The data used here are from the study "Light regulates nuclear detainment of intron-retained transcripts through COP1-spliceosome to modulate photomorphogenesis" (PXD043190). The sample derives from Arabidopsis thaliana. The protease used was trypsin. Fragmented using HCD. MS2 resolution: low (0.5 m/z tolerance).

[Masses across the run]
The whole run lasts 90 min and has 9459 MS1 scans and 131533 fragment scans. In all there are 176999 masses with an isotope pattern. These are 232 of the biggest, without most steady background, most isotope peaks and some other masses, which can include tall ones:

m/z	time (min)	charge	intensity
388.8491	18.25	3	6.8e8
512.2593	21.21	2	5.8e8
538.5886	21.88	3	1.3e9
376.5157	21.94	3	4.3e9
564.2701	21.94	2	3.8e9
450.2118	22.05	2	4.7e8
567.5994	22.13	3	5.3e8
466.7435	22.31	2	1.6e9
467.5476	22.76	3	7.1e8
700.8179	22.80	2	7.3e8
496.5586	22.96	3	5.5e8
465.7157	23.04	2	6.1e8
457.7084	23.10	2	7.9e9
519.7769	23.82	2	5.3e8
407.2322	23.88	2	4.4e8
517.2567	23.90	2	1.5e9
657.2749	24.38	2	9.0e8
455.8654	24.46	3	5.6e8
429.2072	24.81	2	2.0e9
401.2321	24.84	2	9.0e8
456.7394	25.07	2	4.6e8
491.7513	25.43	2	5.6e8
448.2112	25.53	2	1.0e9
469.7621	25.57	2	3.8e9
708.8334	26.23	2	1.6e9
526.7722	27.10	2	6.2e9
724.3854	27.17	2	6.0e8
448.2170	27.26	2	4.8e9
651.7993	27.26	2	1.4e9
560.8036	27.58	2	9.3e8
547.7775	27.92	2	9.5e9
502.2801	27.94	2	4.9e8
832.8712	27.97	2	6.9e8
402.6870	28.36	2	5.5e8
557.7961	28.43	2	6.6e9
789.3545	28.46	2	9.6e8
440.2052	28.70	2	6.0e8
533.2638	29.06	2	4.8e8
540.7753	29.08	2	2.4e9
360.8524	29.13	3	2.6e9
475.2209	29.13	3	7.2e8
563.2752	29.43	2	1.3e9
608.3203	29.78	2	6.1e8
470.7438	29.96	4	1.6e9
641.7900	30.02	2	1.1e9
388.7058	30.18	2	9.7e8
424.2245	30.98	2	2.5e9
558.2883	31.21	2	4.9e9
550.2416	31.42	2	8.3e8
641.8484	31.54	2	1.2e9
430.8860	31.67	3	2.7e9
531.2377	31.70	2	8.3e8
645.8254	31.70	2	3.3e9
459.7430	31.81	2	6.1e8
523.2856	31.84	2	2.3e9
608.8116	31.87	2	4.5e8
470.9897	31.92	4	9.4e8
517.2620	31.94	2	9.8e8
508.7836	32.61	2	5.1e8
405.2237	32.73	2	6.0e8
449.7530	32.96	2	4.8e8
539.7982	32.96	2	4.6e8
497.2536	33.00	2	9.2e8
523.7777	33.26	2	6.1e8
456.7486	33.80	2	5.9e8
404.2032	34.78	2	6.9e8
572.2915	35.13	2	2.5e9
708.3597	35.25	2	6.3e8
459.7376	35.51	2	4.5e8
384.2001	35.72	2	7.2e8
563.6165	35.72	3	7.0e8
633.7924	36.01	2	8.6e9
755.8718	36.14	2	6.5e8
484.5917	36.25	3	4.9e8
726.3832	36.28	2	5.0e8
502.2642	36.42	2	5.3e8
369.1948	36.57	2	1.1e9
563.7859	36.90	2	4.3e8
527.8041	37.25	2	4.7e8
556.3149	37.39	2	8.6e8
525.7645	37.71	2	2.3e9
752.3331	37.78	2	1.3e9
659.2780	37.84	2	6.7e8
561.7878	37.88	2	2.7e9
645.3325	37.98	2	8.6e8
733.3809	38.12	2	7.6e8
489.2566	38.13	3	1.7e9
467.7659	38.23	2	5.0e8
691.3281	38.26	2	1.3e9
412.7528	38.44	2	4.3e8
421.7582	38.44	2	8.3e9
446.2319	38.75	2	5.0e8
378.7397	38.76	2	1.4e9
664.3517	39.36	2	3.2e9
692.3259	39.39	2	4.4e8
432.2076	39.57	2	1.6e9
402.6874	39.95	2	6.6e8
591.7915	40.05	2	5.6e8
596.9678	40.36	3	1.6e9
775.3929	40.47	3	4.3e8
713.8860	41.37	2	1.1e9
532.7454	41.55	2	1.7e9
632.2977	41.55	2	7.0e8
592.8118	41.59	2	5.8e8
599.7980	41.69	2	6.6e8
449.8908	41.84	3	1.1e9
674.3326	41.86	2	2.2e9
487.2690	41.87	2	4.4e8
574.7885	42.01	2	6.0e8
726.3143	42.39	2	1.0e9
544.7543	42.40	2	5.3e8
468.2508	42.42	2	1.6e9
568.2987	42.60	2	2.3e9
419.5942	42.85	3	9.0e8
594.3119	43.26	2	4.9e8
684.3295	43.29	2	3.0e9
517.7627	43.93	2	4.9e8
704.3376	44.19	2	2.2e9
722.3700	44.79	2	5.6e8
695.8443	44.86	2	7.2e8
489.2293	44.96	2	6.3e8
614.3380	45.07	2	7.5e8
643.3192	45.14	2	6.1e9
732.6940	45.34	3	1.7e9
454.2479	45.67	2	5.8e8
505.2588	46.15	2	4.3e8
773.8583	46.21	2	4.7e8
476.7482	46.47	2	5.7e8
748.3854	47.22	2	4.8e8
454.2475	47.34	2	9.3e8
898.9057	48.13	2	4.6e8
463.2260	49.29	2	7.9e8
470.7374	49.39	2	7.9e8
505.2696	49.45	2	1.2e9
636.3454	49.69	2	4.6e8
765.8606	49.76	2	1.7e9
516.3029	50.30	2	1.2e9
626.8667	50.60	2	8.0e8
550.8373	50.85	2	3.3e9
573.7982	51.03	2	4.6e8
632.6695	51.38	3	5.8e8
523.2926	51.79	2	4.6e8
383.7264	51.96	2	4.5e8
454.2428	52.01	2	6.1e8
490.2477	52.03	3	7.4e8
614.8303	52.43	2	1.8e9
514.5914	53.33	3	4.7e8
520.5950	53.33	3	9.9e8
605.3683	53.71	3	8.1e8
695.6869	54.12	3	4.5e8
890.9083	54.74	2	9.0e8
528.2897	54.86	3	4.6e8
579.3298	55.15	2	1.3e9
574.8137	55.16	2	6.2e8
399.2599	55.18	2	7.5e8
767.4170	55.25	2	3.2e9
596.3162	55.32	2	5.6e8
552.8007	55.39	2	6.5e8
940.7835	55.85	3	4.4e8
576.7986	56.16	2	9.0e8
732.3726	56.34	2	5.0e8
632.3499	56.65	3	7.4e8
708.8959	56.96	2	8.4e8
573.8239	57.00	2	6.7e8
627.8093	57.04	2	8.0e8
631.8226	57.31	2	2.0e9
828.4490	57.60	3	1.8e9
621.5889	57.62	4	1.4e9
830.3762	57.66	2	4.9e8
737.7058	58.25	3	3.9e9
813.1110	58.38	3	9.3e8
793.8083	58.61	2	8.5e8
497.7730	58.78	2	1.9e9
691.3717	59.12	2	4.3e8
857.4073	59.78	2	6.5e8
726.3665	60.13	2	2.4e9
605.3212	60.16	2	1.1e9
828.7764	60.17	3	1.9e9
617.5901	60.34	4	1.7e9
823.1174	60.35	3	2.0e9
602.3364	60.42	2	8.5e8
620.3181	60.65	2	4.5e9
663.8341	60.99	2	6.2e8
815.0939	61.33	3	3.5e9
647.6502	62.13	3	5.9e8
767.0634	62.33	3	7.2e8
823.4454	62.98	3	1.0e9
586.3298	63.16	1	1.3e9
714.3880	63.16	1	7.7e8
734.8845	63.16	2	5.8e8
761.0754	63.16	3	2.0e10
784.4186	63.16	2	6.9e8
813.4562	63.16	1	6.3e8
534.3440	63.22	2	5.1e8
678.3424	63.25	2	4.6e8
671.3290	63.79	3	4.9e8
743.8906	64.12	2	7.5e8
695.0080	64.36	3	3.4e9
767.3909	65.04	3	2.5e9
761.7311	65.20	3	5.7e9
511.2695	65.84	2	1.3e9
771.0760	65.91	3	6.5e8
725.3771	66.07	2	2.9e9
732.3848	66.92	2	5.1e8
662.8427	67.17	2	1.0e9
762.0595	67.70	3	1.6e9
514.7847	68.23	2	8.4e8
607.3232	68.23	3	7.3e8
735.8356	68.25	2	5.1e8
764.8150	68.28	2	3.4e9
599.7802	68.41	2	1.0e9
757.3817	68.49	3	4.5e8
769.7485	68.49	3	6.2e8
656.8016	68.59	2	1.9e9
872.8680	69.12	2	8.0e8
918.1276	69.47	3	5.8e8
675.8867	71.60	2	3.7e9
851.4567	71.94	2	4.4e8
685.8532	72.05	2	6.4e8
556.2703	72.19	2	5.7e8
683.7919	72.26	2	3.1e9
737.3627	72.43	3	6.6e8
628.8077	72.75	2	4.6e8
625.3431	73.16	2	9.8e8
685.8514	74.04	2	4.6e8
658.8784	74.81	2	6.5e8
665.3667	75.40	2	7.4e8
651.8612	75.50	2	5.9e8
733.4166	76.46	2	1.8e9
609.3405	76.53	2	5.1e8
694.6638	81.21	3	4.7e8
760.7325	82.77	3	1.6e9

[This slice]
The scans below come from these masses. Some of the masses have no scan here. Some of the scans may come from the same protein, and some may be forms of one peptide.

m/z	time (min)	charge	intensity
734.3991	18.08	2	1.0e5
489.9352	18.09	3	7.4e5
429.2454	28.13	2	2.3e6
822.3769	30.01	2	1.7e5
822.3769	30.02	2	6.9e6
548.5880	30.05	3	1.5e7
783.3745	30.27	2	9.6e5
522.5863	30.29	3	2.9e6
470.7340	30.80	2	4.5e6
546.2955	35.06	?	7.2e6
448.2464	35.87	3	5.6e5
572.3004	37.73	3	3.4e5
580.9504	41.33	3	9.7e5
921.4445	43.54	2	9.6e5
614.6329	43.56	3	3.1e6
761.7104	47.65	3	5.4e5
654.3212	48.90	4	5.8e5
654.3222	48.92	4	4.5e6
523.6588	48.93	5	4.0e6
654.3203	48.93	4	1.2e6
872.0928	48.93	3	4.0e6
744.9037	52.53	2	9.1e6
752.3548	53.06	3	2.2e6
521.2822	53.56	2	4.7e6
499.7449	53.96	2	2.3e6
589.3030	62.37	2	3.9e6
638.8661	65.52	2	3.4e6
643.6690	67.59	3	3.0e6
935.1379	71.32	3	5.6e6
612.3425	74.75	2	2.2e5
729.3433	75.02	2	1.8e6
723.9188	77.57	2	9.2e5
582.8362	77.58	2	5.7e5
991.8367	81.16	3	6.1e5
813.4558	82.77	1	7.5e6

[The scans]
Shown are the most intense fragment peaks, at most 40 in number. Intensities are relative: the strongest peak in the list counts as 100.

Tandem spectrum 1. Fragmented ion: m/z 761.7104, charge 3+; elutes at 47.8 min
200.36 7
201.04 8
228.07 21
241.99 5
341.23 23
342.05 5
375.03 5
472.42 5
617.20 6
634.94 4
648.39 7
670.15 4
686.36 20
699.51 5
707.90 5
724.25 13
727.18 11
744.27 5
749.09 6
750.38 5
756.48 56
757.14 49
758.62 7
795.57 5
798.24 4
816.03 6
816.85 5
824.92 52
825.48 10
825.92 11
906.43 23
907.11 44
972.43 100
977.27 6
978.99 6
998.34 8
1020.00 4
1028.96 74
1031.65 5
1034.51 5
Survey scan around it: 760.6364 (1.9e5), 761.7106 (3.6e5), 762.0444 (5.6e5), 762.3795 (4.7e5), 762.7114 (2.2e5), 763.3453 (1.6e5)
Candidates, best first: {"NLLMYHPADRGEAPLTEAER": "90%"}
Protein: DGCR14-like protein (F17A17.13, Q9S7V6)
Fragment assignments: 972.43 (y17(2+)), 1028.96 (y18(2+)), 756.48 (y14(2+)), 824.92 (y15(2+)), 906.43 (y16(2+)), 341.23 (b3), 228.07 (b2), 686.36 (y18(3+)), 816.03 (y15-H2O(2+)), 707.90 (y13(2+)), 375.03 (y3), 634.94 (b11(2+))

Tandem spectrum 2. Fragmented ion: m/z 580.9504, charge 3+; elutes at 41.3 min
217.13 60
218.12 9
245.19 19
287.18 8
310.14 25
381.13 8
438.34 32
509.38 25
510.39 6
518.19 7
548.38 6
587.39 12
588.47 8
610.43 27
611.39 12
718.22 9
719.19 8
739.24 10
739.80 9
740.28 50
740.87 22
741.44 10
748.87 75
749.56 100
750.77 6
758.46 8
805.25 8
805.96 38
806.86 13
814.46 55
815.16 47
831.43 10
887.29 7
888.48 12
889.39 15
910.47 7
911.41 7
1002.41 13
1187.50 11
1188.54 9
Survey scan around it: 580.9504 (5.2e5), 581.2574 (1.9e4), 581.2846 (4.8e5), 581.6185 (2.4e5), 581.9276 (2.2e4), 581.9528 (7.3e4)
Candidates, best first: {"LMFRPADGNETAGAYK": "99%"}
Protein: Transketolase-1, chloroplastic (TKL-1, Q8RWV0)
Fragment assignments: 748.87 (y14(2+)), 217.13 (a2), 814.46 (y15(2+)), 438.34 (y4), 610.43 (y6), 509.38 (y5), 310.14 (y2), 245.19 (b2), 1002.41 (b9), 888.48 (b8), 611.39 (y6 isotope), 739.24 (y7), 831.43 (b7), 381.13 (y3), 910.47 (y9), 548.38 (b4), 510.39 (y5 isotope)

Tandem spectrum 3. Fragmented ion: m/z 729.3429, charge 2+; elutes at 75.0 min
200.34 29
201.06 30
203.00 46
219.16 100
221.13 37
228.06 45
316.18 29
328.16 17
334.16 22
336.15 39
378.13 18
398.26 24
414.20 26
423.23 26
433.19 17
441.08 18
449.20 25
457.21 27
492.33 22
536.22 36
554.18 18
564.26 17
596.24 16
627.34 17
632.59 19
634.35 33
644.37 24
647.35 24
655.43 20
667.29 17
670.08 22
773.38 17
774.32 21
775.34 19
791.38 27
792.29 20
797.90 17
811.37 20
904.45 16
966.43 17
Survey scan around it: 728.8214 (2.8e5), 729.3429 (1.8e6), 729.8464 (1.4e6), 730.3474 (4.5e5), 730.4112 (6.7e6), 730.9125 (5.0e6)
Candidates, best first: {"NIADTEFLGYDSL": "99%"}
Protein: Alanine--tRNA ligase, chloroplastic/mitochondrial (EMB86, Q9FFC7)
Fragment assignments: 219.16 (y2), 228.06 (b2), 536.22 (y5-H2O), 316.18 (y3-H2O), 791.38 (b7), 414.20 (b4), 644.37 (b6), 334.16 (y3), 774.32 (b7-NH3), 554.18 (y5), 667.29 (y6), 773.38 (b7-H2O), 627.34 (b6-NH3), 904.45 (b8)

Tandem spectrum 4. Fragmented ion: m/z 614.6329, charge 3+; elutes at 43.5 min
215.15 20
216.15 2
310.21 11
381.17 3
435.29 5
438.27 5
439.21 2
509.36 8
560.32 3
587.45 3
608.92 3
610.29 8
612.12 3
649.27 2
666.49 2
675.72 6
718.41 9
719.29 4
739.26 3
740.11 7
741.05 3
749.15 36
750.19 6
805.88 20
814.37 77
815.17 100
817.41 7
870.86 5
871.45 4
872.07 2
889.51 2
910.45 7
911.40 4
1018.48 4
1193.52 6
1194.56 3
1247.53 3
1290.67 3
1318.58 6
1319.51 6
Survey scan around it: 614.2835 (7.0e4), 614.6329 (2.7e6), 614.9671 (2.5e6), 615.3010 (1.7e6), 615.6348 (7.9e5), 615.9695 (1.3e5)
Compared with scan 2, the neutral mass is about 101.05 Da heavier. The peaks in common include scan 2's y3, y4, y5, y6, y7, y9, y14(2+) and y15(2+). Moved by the same mass: that scan's b4 to 649.27 (b5 here).
Candidates, best first: {"TLMFRPADGNETAGAYK": "99%"}
Protein: Transketolase-1, chloroplastic (TKL-1, Q8RWV0)
Fragment assignments: 814.37 (y15(2+)), 749.15 (y14(2+)), 215.15 (b2), 310.21 (y2), 718.41 (a6), 509.36 (y5), 610.29 (y6), 817.41 (b7), 910.45 (y9), 1193.52 (y12), 438.27 (y4), 870.86 (y16(2+)), 911.40 (y9 isotope), 1194.56 (y12 isotope), 381.17 (y3), 739.26 (y7), 666.49 (y13-H2O(2+)), 649.27 (b5), 439.21 (y4 isotope)

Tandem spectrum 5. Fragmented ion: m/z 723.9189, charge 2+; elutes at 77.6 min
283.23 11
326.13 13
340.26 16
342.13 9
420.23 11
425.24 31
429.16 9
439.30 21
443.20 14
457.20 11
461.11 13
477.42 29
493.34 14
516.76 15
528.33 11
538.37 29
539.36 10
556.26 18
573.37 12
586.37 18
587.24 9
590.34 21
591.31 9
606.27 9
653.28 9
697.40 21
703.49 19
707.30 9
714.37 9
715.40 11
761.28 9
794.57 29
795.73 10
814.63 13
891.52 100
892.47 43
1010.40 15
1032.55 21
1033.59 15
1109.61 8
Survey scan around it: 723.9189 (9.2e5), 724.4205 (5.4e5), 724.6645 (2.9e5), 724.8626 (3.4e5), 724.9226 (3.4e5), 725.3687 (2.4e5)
Candidates, best first: {"VAGGGTIPPPQGLLGL": "90%"}
Protein: Eukaryotic aspartyl protease family protein (MOJ9.20, F4K5B9)
Fragment assignments: 891.52 (y9), 892.47 (y9 isotope), 425.24 (b6-H2O), 538.37 (b7-H2O), 794.57 (y8), 697.40 (y7), 1032.55 (b12), 556.26 (b7), 1033.59 (b12 isotope), 443.20 (b6), 528.33 (a7), 539.36 (b7-H2O isotope), 795.73 (y8 isotope), 653.28 (b8), 342.13 (b5)

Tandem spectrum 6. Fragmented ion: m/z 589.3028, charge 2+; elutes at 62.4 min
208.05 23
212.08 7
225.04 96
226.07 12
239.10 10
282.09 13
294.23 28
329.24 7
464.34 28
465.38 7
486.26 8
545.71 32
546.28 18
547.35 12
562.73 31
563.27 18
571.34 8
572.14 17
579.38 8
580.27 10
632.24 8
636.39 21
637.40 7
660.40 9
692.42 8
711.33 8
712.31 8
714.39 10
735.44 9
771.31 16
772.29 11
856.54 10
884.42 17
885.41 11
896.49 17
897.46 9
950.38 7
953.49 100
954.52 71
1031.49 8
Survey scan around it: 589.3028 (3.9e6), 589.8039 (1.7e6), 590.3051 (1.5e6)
Candidates, best first: {"SHGGFLDGLFK": "99%"}
Protein: Filaggrin-like protein (PARCL, Q9C7W1)
Fragment assignments: 953.49 (y9), 225.04 (b2), 954.52 (y9 isotope), 545.71 (y10(2+)), 294.23 (y2), 464.34 (y4), 208.05 (b2-NH3), 896.49 (y8), 884.42 (b9), 771.31 (b8), 282.09 (b3), 885.41 (b9 isotope), 714.39 (b7), 580.27 (parent-H2O(2+)), 897.46 (y8 isotope), 486.26 (b5), 692.42 (y6), 1031.49 (b10), 579.38 (y5), 571.34 (a6), 465.38 (y4 isotope)

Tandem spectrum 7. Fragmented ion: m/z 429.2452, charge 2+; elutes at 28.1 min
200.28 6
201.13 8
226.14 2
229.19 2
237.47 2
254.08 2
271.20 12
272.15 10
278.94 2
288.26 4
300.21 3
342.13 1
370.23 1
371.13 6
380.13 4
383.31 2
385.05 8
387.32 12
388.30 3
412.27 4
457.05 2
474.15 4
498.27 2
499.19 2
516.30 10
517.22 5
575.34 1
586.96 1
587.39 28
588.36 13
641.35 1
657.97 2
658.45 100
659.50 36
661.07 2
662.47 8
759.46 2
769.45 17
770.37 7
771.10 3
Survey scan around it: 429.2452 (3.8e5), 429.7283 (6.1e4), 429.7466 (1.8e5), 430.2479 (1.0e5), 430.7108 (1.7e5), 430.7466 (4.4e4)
Candidates, best first: {"AQAAEVLR": "99%"}
Protein: Transketolase-1, chloroplastic (TKL-1, Q8RWV0)
Fragment assignments: 658.45 (y6), 659.50 (y6 isotope), 587.39 (y5), 769.45 (y7-NH3), 588.36 (y5 isotope), 387.32 (y3), 271.20 (b3), 516.30 (y4), 770.37 (y7-NH3 isotope), 200.28 (b2), 288.26 (y2), 388.30 (y3 isotope), 254.08 (b3-NH3), 498.27 (y4-H2O)

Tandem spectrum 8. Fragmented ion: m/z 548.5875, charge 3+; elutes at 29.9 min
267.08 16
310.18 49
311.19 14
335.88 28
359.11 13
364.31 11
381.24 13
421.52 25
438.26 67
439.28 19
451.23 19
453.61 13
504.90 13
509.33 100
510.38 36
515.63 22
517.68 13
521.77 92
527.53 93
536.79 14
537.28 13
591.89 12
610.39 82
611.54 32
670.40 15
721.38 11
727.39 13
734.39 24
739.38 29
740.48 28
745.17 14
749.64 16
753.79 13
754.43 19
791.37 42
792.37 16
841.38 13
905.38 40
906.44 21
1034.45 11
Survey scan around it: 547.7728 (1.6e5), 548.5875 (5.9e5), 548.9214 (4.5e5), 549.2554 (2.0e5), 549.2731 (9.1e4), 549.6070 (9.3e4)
Against scan 2, the neutral mass is about 97.09 Da lighter. The peaks in common include that scan's y2, y3, y4, y5, y6 and y7. Moved by the same mass: that scan's b4 to 451.23 (b3 here), b7 to 734.39 (b6 here), b8 to 791.37 (b7 here), b9 to 905.38 (b8 here).
Candidates, best first: {"M[Oxidation]FRPADGNETAGAYK": "99%"}
Protein: Transketolase-1, chloroplastic (TKL-1, Q8RWV0) (or a close relative)
Fragment assignments: 509.33 (y5), 610.39 (y6), 438.26 (y4), 310.18 (y2), 791.37 (b7), 905.38 (b8), 510.38 (y5 isotope), 611.54 (y6 isotope), 739.38 (y7), 734.39 (b6), 906.44 (b8 isotope), 451.23 (b3), 439.28 (y4 isotope), 749.64 (b14(2+)), 267.08 (a2), 792.37 (b7 isotope), 517.68 (b9(2+)), 453.61 (b8(2+)), 381.24 (y3), 1034.45 (b9), 721.38 (y7-H2O)

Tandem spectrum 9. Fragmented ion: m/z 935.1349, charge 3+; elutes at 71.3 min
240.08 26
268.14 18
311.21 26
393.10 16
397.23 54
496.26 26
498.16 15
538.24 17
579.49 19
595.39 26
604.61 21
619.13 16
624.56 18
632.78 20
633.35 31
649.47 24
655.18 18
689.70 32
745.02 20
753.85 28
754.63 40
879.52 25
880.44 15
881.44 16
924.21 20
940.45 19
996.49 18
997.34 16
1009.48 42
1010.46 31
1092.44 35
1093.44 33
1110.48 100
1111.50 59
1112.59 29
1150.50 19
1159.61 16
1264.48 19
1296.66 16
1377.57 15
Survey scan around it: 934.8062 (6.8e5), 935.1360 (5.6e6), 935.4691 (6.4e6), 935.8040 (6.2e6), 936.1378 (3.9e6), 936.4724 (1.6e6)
Candidates, best first: {"TPGHPENFETPGIEVTTGPLGQGIANAV": "90%"}
Protein: Transketolase-1, chloroplastic (TKL-1, Q8RWV0)
Fragment assignments: 1110.48 (b10), 1111.50 (b10 isotope), 1009.48 (b9), 1092.44 (b10-H2O), 689.70 (b13(2+)), 1010.46 (b9 isotope), 753.85 (b14(2+)), 604.61 (b11(2+)), 924.21 (b18-H2O(2+)), 632.78 (b12(2+)), 745.02 (b14-H2O(2+)), 1264.48 (b12), 1150.50 (b23-NH3(2+) or b23-H2O(2+)), 996.49 (y11), 393.10 (b4), 619.13 (b6), 1377.57 (b13)

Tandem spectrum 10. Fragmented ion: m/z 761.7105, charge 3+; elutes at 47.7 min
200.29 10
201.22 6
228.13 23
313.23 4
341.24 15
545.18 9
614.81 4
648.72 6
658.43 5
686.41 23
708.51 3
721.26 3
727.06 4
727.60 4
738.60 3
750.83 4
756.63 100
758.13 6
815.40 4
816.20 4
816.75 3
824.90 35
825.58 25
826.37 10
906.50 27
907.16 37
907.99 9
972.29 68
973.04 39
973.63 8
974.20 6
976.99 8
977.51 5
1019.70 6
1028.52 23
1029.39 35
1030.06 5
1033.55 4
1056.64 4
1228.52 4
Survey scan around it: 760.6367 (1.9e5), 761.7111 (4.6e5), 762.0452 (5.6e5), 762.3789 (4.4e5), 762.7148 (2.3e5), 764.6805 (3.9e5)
The same precursor as scan 1 and at about the same time. Recurring here: that scan's b2, b3, y14(2+), y15(2+), y16(2+), y17(2+), y18(2+) and y18(3+).
Candidates, best first: {"NLLMYHPADRGEAPLTEAER": "90%"}
Protein: DGCR14-like protein (F17A17.13, Q9S7V6)
Fragment assignments: 756.63 (y14(2+)), 972.29 (y17(2+)), 824.90 (y15(2+)), 906.50 (y16(2+)), 228.13 (b2), 686.41 (y18(3+)), 1028.52 (y18(2+)), 341.24 (b3), 200.29 (a2), 1019.70 (y18-H2O(2+)), 815.40 (y7), 614.81 (y11(2+)), 313.23 (a3), 1228.52 (y11)

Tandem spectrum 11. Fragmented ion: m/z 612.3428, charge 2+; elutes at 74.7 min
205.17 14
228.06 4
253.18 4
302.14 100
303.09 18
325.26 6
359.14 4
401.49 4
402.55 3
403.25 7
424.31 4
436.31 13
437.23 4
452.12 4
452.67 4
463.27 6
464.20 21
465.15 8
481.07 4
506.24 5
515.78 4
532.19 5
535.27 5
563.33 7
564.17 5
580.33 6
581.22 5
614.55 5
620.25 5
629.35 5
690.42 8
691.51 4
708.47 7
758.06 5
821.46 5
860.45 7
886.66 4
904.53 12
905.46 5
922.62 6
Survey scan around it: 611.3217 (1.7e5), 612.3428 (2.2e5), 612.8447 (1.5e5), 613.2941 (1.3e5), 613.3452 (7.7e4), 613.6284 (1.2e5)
Candidates, best first: {"QPVGVVGAITPW": "99%"}
Protein: Succinate-semialdehyde dehydrogenase, mitochondrial (ALDH5F1, Q9SAK4)
Fragment assignments: 302.14 (y2), 464.20 (b5-NH3), 205.17 (y1), 904.53 (b10-H2O), 690.42 (b8-H2O), 465.15 (b5-NH3 isotope), 708.47 (b8), 403.25 (y3), 563.33 (b6-NH3), 325.26 (b3), 580.33 (b6), 922.62 (b10), 463.27 (b5-H2O), 821.46 (b9)

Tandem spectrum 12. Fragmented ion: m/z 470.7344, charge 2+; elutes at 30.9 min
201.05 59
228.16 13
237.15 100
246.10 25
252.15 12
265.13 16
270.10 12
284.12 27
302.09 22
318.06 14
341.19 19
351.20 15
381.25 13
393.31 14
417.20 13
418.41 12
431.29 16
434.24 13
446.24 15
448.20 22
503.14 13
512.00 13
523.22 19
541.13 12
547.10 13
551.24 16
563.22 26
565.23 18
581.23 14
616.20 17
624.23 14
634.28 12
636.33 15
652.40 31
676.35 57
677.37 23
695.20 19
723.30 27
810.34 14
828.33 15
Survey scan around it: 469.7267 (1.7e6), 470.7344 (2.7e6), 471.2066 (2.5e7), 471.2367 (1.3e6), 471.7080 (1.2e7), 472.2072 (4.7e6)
Candidates, best first: {"TYIDSDVK": "98%"}
Protein: Alanine--tRNA ligase, chloroplastic/mitochondrial (EMB86, Q9FFC7)
Fragment assignments: 237.15 (a2), 676.35 (y6), 563.22 (y5), 246.10 (y2), 677.37 (y6 isotope), 448.20 (y4), 695.20 (b6), 265.13 (b2), 228.16 (y2-H2O)

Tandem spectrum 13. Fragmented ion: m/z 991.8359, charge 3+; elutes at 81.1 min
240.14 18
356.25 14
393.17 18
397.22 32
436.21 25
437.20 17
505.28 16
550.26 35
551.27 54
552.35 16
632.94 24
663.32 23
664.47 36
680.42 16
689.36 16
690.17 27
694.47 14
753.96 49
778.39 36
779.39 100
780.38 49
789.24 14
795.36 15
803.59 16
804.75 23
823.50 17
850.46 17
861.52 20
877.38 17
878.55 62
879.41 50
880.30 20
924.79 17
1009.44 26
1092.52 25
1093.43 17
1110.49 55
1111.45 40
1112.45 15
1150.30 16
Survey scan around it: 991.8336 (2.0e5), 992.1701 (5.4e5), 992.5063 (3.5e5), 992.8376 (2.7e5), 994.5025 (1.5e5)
Compared with scan 9, the neutral mass is about 170.10 Da heavier. Recurring here: that scan's b4, b9, b10, b12(2+), b13(2+) and b14(2+).
Candidates, best first: {"TPGHPENFETPGIEVTTGPLGQGIANAVGL": "90%"}
Protein: Transketolase-1, chloroplastic (TKL-1, Q8RWV0)
Fragment assignments: 1110.49 (b10), 753.96 (b14(2+)), 1111.45 (b10 isotope), 1009.44 (b9), 1092.52 (b10-H2O or y12-NH3), 632.94 (b12(2+)), 393.17 (b4), 803.59 (b15(2+)), 1150.30 (b23-H2O(2+)), 505.28 (b9(2+)), 689.36 (b13(2+))

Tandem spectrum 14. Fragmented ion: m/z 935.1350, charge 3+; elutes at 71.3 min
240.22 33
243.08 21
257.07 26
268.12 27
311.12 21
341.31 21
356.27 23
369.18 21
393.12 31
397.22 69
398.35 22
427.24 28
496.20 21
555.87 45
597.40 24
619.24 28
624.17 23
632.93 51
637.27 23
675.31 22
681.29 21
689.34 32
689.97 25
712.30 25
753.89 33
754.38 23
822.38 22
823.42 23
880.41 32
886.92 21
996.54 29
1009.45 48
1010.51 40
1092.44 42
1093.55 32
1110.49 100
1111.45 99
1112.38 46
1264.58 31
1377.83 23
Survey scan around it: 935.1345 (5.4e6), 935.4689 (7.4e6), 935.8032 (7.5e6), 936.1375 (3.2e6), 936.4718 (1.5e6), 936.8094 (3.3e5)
Same precursor as scan 9 and at about the same time. Recurring here: that scan's b6, b9, b10, b12, b12(2+), b13(2+), b14(2+) and y11.
Candidates, best first: {"TPGHPENFETPGIEVTTGPLGQGIANAV": "90%"}
Protein: Transketolase-1, chloroplastic (TKL-1, Q8RWV0)
Fragment assignments: 1110.49 (b10), 632.93 (b12(2+)), 1009.45 (b9), 555.87 (b10(2+)), 1092.44 (b10-H2O), 1010.51 (b9 isotope), 753.89 (b14(2+)), 1093.55 (b10-H2O isotope), 689.34 (b13(2+)), 880.41 (b8), 393.12 (b4), 1264.58 (b12), 996.54 (y11), 619.24 (b6), 712.30 (y8-NH3), 356.27 (y4-H2O or y8-H2O(2+))

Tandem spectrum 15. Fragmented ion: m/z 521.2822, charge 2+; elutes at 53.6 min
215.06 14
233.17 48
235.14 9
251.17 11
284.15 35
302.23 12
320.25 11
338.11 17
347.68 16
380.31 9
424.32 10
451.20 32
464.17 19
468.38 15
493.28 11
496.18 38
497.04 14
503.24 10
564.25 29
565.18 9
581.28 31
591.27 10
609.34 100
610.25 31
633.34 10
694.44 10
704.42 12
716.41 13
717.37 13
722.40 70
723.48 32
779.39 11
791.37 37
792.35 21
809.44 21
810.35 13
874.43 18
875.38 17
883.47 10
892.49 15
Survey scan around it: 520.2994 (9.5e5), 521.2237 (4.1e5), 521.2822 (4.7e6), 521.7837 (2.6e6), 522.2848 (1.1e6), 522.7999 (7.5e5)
Candidates, best first: {"SAAEHLISTL": "99%"}
Protein: Alanine--tRNA ligase, chloroplastic/mitochondrial (EMB86, Q9FFC7)
Fragment assignments: 609.34 (b6), 722.40 (b7), 233.17 (y2), 496.18 (b5), 791.37 (b8-H2O), 723.48 (b7 isotope), 610.25 (b6 isotope), 792.35 (b8-H2O isotope), 809.44 (b8), 892.49 (b9-H2O), 497.04 (b5 isotope), 810.35 (b8 isotope), 704.42 (b7-H2O), 302.23 (y3-H2O), 320.25 (y3), 591.27 (b6-H2O), 883.47 (y8), 694.44 (a7)

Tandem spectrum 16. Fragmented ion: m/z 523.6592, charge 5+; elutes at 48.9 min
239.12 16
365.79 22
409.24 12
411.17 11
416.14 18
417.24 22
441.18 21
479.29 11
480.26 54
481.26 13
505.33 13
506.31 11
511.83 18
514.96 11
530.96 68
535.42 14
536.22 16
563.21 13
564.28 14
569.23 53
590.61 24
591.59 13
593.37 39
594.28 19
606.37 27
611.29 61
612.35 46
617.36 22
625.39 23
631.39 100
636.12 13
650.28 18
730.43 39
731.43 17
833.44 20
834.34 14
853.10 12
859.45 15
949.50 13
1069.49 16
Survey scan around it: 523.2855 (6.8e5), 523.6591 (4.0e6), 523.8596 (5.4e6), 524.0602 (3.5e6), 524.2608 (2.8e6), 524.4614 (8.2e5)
Candidates, best first: {"THDSIGLGEDGPTHQPIEHIASFR": "99%"}
Protein: Transketolase-1, chloroplastic (TKL-1, Q8RWV0)
Fragment assignments: 631.39 (y17(3+)), 530.96 (y14(3+)), 611.29 (b6), 480.26 (y4), 569.23 (y15(3+)), 593.37 (y5), 730.43 (y6), 590.61 (b12(2+)), 365.79 (y6(2+)), 441.18 (b4), 594.28 (y5 isotope), 511.83 (y13(3+)), 731.43 (y6 isotope), 536.22 (b5-H2O), 1069.49 (y9), 239.12 (b2), 859.45 (y7), 535.42 (y9(2+)), 481.26 (y4 isotope), 409.24 (y3), 853.10 (y15(2+)), 479.29 (y12(3+))

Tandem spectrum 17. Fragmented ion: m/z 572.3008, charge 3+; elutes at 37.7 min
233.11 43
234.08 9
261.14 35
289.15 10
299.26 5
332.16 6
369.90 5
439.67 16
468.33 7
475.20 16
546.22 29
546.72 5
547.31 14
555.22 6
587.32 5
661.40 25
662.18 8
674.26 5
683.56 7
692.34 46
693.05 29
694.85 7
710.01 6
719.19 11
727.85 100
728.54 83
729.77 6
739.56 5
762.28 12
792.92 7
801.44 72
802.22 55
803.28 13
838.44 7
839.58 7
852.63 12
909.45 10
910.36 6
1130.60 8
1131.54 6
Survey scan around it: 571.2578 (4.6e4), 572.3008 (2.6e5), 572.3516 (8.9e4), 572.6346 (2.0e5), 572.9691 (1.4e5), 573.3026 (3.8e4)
Candidates, best first: {"IFAPRPVATTDAGENR": "99%"}
Protein: Alpha/beta-Hydrolases superfamily protein (At3g10840, A4IJ41)
Fragment assignments: 727.85 (y14(2+)), 801.44 (y15(2+)), 692.34 (y13(2+)), 233.11 (a2), 261.14 (b2), 546.22 (y5), 661.40 (y6), 475.20 (y4), 762.28 (y7), 852.63 (b8), 719.19 (y14-H2O(2+) or y14-NH3(2+)), 289.15 (y2), 1130.60 (y11), 683.56 (y13-H2O(2+)), 332.16 (b3), 1131.54 (y11 isotope)

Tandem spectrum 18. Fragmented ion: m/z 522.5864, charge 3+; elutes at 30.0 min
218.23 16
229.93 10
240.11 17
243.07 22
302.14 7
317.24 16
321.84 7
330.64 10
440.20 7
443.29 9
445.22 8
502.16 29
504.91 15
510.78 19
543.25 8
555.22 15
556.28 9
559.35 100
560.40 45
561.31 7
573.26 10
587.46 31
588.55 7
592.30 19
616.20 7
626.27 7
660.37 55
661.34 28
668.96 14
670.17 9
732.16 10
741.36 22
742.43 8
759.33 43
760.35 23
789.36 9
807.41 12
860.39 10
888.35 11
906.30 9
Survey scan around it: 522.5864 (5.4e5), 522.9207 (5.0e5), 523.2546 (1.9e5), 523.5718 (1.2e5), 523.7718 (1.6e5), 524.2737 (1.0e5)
Candidates, best first: {"EKAEDADFTGGQVAK": "99%"}
Protein: Expressed protein (At2g34310, O80780)
Fragment assignments: 559.35 (y6), 660.37 (y7), 560.40 (y6 isotope), 759.33 (b7), 661.34 (y7 isotope), 760.35 (b7 isotope), 741.36 (b7-H2O), 240.11 (b2-H2O), 317.24 (y3), 218.23 (y2), 555.22 (b5-H2O or y11(2+)), 807.41 (y8), 888.35 (b8-H2O), 330.64 (y7(2+)), 573.26 (b5), 906.30 (b8), 742.43 (b7-H2O isotope), 440.20 (b4-H2O), 321.84 (y7-H2O(2+)), 626.27 (b6-H2O)

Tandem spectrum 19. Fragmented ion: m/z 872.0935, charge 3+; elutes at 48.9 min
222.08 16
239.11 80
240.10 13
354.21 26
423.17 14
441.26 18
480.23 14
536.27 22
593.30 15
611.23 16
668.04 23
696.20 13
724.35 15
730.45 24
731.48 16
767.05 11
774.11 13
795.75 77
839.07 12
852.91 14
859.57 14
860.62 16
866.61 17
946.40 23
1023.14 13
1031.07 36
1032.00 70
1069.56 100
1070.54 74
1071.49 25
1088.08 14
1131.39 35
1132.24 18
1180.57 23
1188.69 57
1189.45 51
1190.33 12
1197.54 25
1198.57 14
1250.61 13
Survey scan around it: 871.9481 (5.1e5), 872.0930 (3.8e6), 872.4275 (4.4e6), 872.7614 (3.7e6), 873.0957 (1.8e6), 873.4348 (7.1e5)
Same neutral mass as scan 16, at another charge and at about the same time. The peaks in common include that scan's b4, b6, y4, y5, y6, y7, y9 and y15(2+).
Candidates, best first: {"THDSIGLGEDGPTHQPIEHIASFR": "99%"}
Protein: Transketolase-1, chloroplastic (TKL-1, Q8RWV0)
Fragment assignments: 1069.56 (y9), 239.11 (b2), 795.75 (y14(2+)), 1070.54 (y9 isotope), 1188.69 (y22(2+)), 1031.07 (y19(2+)), 1131.39 (y21(2+)), 354.21 (b3), 1197.54 (y10), 730.45 (y6), 946.40 (y17(2+)), 1180.57 (y10-NH3), 668.04 (y11(2+)), 536.27 (b5-H2O), 441.26 (b4), 611.23 (b6), 724.35 (b7), 593.30 (y5), 852.91 (y15(2+)), 1198.57 (y10 isotope), 480.23 (y4), 423.17 (b4-H2O), 859.57 (y7), 767.05 (y13(2+))

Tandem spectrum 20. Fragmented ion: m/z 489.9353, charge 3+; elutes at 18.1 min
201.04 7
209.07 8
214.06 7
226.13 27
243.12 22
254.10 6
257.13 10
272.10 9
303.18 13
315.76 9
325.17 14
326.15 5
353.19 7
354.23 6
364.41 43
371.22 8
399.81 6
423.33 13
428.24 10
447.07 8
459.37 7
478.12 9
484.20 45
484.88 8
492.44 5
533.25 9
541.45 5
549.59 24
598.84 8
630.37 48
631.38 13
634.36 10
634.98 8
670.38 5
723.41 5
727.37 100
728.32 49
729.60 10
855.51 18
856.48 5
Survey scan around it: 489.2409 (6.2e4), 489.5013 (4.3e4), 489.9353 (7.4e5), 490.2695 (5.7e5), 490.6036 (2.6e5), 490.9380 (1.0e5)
Candidates, best first: {"EAAVNKKPPTEQR": "99%"}
Protein: 3-oxoacyl-[acyl-carrier-protein] synthase II, chloroplastic (KAS2, Q9C9P4)
Fragment assignments: 727.37 (y6), 728.32 (y6 isotope), 630.37 (y5), 484.20 (parent-H2O(3+)), 364.41 (y6(2+)), 549.59 (y9(2+)), 243.12 (b5(2+)), 855.51 (y7), 631.38 (y5 isotope), 303.18 (y2), 423.33 (y11(3+)), 428.24 (y7(2+)), 634.36 (y11(2+)), 272.10 (b3), 533.25 (y4), 315.76 (y5(2+)), 447.07 (y12(3+)), 598.84 (y10(2+)), 353.19 (b4-H2O), 459.37 (b9-H2O(2+)), 201.04 (b2), 254.10 (b3-H2O), 492.44 (y8(2+)), 723.41 (b7-H2O), 856.48 (y7 isotope)

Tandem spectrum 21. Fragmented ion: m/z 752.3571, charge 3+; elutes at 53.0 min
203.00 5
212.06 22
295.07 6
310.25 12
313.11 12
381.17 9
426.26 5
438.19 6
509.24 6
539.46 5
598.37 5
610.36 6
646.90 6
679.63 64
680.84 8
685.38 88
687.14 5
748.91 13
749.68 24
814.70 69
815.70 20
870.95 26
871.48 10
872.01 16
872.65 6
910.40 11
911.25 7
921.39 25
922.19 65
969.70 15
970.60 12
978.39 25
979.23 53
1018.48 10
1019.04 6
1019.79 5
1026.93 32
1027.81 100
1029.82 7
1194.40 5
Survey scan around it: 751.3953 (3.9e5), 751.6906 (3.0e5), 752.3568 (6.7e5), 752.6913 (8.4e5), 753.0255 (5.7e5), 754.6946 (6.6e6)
Relative to scan 4, the neutral mass is about 413.17 Da heavier. Shared peaks include scan 4's y2, y3, y4, y5, y9, y14(2+), y15(2+) and y16(2+).
Candidates, best first: {"AMPNTLMFRPADGNETAGAYK": "99%"}
Protein: Transketolase-1, chloroplastic (TKL-1, Q8RWV0)
Fragment assignments: 685.38 (y19(3+)), 814.70 (y15(2+)), 1026.93 (y19(2+)), 870.95 (y16(2+)), 921.39 (y17(2+)), 978.39 (y18(2+)), 969.70 (y18-H2O(2+)), 748.91 (y14(2+)), 310.25 (y2), 910.40 (y9), 1018.48 (y19-NH3(2+) or y19-H2O(2+)), 381.17 (y3), 911.25 (y9 isotope), 438.19 (y4), 509.24 (y5), 203.00 (b2)

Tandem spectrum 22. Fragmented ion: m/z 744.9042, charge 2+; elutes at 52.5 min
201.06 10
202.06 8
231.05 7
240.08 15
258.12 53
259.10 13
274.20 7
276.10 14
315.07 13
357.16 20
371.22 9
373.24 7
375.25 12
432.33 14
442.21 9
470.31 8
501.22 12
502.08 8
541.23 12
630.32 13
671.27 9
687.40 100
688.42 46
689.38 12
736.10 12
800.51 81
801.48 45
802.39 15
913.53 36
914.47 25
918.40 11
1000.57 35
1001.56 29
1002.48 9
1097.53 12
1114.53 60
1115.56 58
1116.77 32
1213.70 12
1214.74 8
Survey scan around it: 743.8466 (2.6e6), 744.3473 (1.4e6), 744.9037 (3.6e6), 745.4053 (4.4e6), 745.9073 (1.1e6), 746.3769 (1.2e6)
Candidates, best first: {"SSTVNSLIGEQVVR": "99%"}
Protein: Translocase of chloroplast 33, chloroplastic (TOC33, O23680)
Fragment assignments: 687.40 (y6), 800.51 (y7), 1114.53 (y10), 258.12 (b3-H2O), 688.42 (y6 isotope), 801.48 (y7 isotope), 913.53 (y8), 1000.57 (y9), 914.47 (y8 isotope), 357.16 (b4-H2O), 276.10 (b3), 630.32 (y5), 736.10 (parent-H2O(2+)), 1213.70 (y11), 375.25 (b4), 1097.53 (y10-NH3), 689.38 (b7), 501.22 (y4), 671.27 (b7-H2O), 1214.74 (y11 isotope), 274.20 (y2), 373.24 (y3)

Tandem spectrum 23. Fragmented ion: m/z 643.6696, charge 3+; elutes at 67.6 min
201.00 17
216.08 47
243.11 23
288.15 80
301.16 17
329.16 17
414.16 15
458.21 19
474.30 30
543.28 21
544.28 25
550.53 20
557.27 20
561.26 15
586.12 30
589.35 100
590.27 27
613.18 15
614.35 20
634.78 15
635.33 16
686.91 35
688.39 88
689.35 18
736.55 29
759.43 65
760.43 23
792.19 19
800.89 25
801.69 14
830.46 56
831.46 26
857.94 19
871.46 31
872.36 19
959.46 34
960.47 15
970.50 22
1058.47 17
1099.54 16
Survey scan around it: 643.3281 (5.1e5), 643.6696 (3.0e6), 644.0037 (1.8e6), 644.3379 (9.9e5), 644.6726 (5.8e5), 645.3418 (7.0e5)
Candidates, best first: {"SGALEVGKEVEAAVDADLR": "99%"}
Protein: Alanine--tRNA ligase, chloroplastic/mitochondrial (EMB86, Q9FFC7)
Fragment assignments: 589.35 (y5), 688.39 (y6), 288.15 (y2), 759.43 (y7), 830.46 (y8), 216.08 (b3), 686.91 (y13(2+)), 959.46 (y9), 871.46 (b9), 474.30 (y4), 586.12 (b12(2+)), 736.55 (y14(2+)), 590.27 (y5 isotope), 831.46 (y8 isotope), 800.89 (y15(2+)), 760.43 (y7 isotope), 970.50 (b10), 550.53 (b11(2+)), 557.27 (b6), 614.35 (b7), 857.94 (y16(2+)), 458.21 (b5), 872.36 (b9 isotope), 689.35 (y6 isotope), 329.16 (b4), 1058.47 (y10), 301.16 (a4), 1099.54 (b11), 960.47 (y9 isotope)

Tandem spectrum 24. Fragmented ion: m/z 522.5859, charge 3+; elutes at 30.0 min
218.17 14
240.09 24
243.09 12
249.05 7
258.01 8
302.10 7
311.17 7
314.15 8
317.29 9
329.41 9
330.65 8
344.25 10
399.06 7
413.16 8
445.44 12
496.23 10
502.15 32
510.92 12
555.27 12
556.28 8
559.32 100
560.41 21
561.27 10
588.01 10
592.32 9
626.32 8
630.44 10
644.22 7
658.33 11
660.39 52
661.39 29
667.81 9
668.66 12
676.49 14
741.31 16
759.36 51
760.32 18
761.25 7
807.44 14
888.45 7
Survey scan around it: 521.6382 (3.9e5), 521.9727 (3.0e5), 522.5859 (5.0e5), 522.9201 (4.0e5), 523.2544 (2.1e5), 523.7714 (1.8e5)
Same precursor as scan 18 and at about the same time. The peaks in common include scan 18's b7, y2, y3, y6, y7 and y8.
Candidates, best first: {"EKAEDADFTGGQVAK": "99%"}
Protein: Expressed protein (At2g34310, O80780)
Fragment assignments: 559.32 (y6), 660.39 (y7), 759.36 (b7), 502.15 (y5), 661.39 (y7 isotope), 240.09 (b2-H2O), 560.41 (y6 isotope), 760.32 (b7 isotope), 741.31 (b7-H2O), 218.17 (y2), 807.44 (y8), 445.44 (y4 or b8-NH3(2+)), 317.29 (y3), 626.32 (b6-H2O), 888.45 (b8-H2O), 311.17 (b3-H2O), 644.22 (b6)

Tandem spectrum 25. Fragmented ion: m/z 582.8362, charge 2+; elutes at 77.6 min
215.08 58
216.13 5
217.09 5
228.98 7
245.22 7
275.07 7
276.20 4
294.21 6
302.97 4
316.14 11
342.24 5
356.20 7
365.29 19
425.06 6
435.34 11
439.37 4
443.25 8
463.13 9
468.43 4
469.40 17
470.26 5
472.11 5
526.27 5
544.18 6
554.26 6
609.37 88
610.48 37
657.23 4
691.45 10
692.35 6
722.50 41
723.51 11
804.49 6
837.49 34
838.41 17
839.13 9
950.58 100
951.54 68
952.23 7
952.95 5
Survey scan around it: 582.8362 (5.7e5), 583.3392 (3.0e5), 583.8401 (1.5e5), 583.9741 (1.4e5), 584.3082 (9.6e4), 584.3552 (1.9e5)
Candidates, best first: {"TILDIPFAFK": "99%"}
Protein: Formin-like protein 6 (FH6, Q9FJX6)
Fragment assignments: 950.58 (y8), 609.37 (y5), 951.54 (y8 isotope), 215.08 (b2), 722.50 (y6), 610.48 (y5 isotope), 837.49 (y7), 365.29 (y3), 838.41 (y7 isotope), 723.51 (y6 isotope), 443.25 (b4), 294.21 (y2)

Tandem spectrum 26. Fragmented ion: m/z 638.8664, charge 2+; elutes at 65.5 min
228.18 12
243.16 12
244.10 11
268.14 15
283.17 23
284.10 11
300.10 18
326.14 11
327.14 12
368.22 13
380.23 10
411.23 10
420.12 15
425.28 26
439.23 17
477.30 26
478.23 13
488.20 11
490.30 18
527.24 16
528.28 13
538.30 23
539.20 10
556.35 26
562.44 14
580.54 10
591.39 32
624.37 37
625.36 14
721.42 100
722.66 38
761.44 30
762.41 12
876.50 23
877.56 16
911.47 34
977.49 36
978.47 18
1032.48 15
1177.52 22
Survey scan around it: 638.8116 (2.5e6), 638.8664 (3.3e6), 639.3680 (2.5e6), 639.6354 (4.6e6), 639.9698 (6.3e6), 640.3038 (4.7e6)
Relative to scan 5, this peptide measures about 170.11 Da lighter. Shared peaks include that scan's b7 and b12. Shifted by that mass: scan 5's y7 to 527.24 (y5 here), y8 to 624.37 (y6 here), y9 to 721.42 (y7 here).
Candidates, best first: {"VAGGGTIPPPQGLL": "90%"}
Protein: Eukaryotic aspartyl protease family protein (MOJ9.20, F4K5B9)
Fragment assignments: 721.42 (y7), 624.37 (y6), 425.28 (b6-H2O), 556.35 (b7), 538.30 (b7-H2O), 1177.52 (y13), 527.24 (y5), 268.14 (b4-NH3), 1032.48 (b12), 625.36 (y6 isotope), 228.18 (b3), 539.20 (b7-H2O isotope)

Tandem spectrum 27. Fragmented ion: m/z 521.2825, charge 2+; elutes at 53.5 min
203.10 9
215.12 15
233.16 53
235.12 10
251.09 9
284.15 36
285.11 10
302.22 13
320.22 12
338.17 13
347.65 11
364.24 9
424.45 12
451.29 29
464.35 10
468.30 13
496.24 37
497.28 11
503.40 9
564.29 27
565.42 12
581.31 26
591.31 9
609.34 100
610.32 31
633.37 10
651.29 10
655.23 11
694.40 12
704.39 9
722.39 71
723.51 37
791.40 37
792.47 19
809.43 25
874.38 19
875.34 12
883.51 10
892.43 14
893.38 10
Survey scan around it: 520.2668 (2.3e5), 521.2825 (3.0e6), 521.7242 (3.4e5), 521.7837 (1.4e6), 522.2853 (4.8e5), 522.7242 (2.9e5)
The same precursor as scan 15 and at about the same time. Recurring here: that scan's b5, b6, b7, b8, y2, y3 and y8.
Candidates, best first: {"SAAEHLISTL": "99%"}
Protein: Alanine--tRNA ligase, chloroplastic/mitochondrial (EMB86, Q9FFC7)
Fragment assignments: 609.34 (b6), 722.39 (b7), 233.16 (y2), 791.40 (b8-H2O), 723.51 (b7 isotope), 496.24 (b5), 610.32 (b6 isotope), 581.31 (a6), 809.43 (b8), 792.47 (b8-H2O isotope), 215.12 (y2-H2O), 892.43 (b9-H2O), 302.22 (y3-H2O), 320.22 (y3), 694.40 (a7), 497.28 (b5 isotope), 893.38 (b9-H2O isotope), 883.51 (y8), 591.31 (b6-H2O), 704.39 (b7-H2O)

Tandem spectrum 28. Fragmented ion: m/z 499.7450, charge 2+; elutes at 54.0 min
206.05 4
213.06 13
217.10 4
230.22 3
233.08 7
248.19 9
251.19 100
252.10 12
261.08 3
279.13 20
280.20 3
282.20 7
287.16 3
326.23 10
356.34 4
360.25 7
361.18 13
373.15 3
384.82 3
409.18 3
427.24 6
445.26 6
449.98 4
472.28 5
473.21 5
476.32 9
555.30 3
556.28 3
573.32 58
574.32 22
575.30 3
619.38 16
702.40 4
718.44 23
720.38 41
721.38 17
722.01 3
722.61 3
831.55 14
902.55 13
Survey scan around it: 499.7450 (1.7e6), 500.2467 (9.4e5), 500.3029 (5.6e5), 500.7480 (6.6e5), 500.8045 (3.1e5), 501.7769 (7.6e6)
Candidates, best first: {"DYFPDITK": "99%"}
Protein: DGCR14-like protein (F17A17.13, Q9S7V6)
Fragment assignments: 251.19 (a2), 573.32 (y5), 720.38 (y6), 574.32 (y5 isotope), 279.13 (b2), 721.38 (y6 isotope), 361.18 (y3), 476.32 (y4), 248.19 (y2), 702.40 (y6-H2O), 287.16 (y5(2+)), 261.08 (b2-H2O), 409.18 (b3-NH3), 556.28 (y5-NH3), 555.30 (y5-H2O)

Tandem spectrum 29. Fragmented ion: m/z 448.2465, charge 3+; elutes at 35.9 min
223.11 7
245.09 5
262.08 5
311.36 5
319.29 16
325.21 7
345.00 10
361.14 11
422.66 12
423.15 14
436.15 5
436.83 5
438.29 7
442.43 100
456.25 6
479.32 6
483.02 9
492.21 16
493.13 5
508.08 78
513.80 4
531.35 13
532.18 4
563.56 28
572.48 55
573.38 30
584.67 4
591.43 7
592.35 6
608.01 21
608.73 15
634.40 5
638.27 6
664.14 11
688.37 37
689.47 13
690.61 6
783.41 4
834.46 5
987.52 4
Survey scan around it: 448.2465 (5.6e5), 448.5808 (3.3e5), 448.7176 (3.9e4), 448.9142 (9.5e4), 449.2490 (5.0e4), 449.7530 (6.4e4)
Candidates, best first: {"QAEGLRPVMVSR": "99%"}
Protein: Translocase of chloroplast 33, chloroplastic (TOC33, O23680)
Fragment assignments: 442.43 (parent-H2O(3+)), 508.08 (y9(2+)), 572.48 (y10(2+)), 688.37 (y6), 563.56 (y10-H2O(2+)), 608.01 (y11(2+)), 492.21 (y4), 319.29 (b6-H2O(2+)), 423.15 (y7(2+)), 689.47 (y6 isotope), 361.14 (y3), 345.00 (y6(2+)), 483.02 (b9-H2O(2+)), 591.43 (y5), 479.32 (y8(2+)), 638.27 (b6-NH3), 493.13 (y4 isotope), 834.46 (b8-NH3), 245.09 (y2-NH3), 262.08 (y2)

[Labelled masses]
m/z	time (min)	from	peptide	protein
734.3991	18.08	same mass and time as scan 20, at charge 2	EAAVNKKPPTEQR	KAS2
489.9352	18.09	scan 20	EAAVNKKPPTEQR	KAS2
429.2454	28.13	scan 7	AQAAEVLR	TKL-1
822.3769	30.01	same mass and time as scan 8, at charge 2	M[Oxidation]FRPADGNETAGAYK	TKL-1 (or a close relative)
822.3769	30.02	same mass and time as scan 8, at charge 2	M[Oxidation]FRPADGNETAGAYK	TKL-1 (or a close relative)
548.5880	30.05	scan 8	M[Oxidation]FRPADGNETAGAYK	TKL-1 (or a close relative)
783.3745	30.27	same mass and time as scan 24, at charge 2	EKAEDADFTGGQVAK	Expressed protein (O80780)
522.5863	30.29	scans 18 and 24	EKAEDADFTGGQVAK	Expressed protein (O80780)
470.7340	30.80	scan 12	TYIDSDVK	EMB86
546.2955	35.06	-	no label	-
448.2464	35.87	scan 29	QAEGLRPVMVSR	TOC33
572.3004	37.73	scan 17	IFAPRPVATTDAGENR	Alpha/beta-Hydrolases superfamily protein (A4IJ41)
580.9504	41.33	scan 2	LMFRPADGNETAGAYK	TKL-1
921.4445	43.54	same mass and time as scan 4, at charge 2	TLMFRPADGNETAGAYK	TKL-1
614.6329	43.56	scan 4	TLMFRPADGNETAGAYK	TKL-1
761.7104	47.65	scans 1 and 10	NLLMYHPADRGEAPLTEAER	F17A17.13
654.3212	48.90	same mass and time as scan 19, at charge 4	THDSIGLGEDGPTHQPIEHIASFR	TKL-1
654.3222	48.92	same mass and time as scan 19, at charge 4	THDSIGLGEDGPTHQPIEHIASFR	TKL-1
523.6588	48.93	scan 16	THDSIGLGEDGPTHQPIEHIASFR	TKL-1
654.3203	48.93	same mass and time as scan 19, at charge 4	THDSIGLGEDGPTHQPIEHIASFR	TKL-1
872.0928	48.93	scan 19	THDSIGLGEDGPTHQPIEHIASFR	TKL-1
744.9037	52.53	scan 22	SSTVNSLIGEQVVR	TOC33
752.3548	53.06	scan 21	AMPNTLMFRPADGNETAGAYK	TKL-1
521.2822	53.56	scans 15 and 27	SAAEHLISTL	EMB86
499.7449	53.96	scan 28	DYFPDITK	F17A17.13
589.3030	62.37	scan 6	SHGGFLDGLFK	PARCL
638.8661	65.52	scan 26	VAGGGTIPPPQGLL	MOJ9.20
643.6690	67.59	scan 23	SGALEVGKEVEAAVDADLR	EMB86
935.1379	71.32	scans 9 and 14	TPGHPENFETPGIEVTTGPLGQGIANAV	TKL-1
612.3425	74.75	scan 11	QPVGVVGAITPW	ALDH5F1
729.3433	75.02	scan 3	NIADTEFLGYDSL	EMB86
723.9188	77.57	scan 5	VAGGGTIPPPQGLLGL	MOJ9.20
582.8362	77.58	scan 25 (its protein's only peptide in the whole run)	TILDIPFAFK	FH6 (rests on one peptide)
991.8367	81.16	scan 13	TPGHPENFETPGIEVTTGPLGQGIANAVGL	TKL-1
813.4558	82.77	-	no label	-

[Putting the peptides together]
- Scans 1, 10 and 28: 2 peptides of DGCR14-like protein (F17A17.13, Q9S7V6). These scans cover residues 64-71 and 243-262 of its 508 residues.
- Scans 2, 4, 7, 8, 9, 13, 14, 16, 19 and 21: 8 peptides of Transketolase-1, chloroplastic (TKL-1, Q8RWV0). These scans cover residues 175-204, 538-582 and 643-650 of its 741 residues. 1 of the peptides could also come from a close relative.
- Scans 3, 12, 15, 23 and 27: 4 peptides of Alanine--tRNA ligase, chloroplastic/mitochondrial (EMB86, Q9FFC7). These scans cover residues 416-423, 537-549, 630-648 and 883-892 of its 978 residues.
- Scans 5 and 26: 2 peptides of Eukaryotic aspartyl protease family protein (MOJ9.20, F4K5B9). These scans cover residues 224-239 of its 455 residues.
- Scans 22 and 29: 2 peptides of Translocase of chloroplast 33, chloroplastic (TOC33, O23680). These scans cover residues 50-63 and 68-79 of its 297 residues.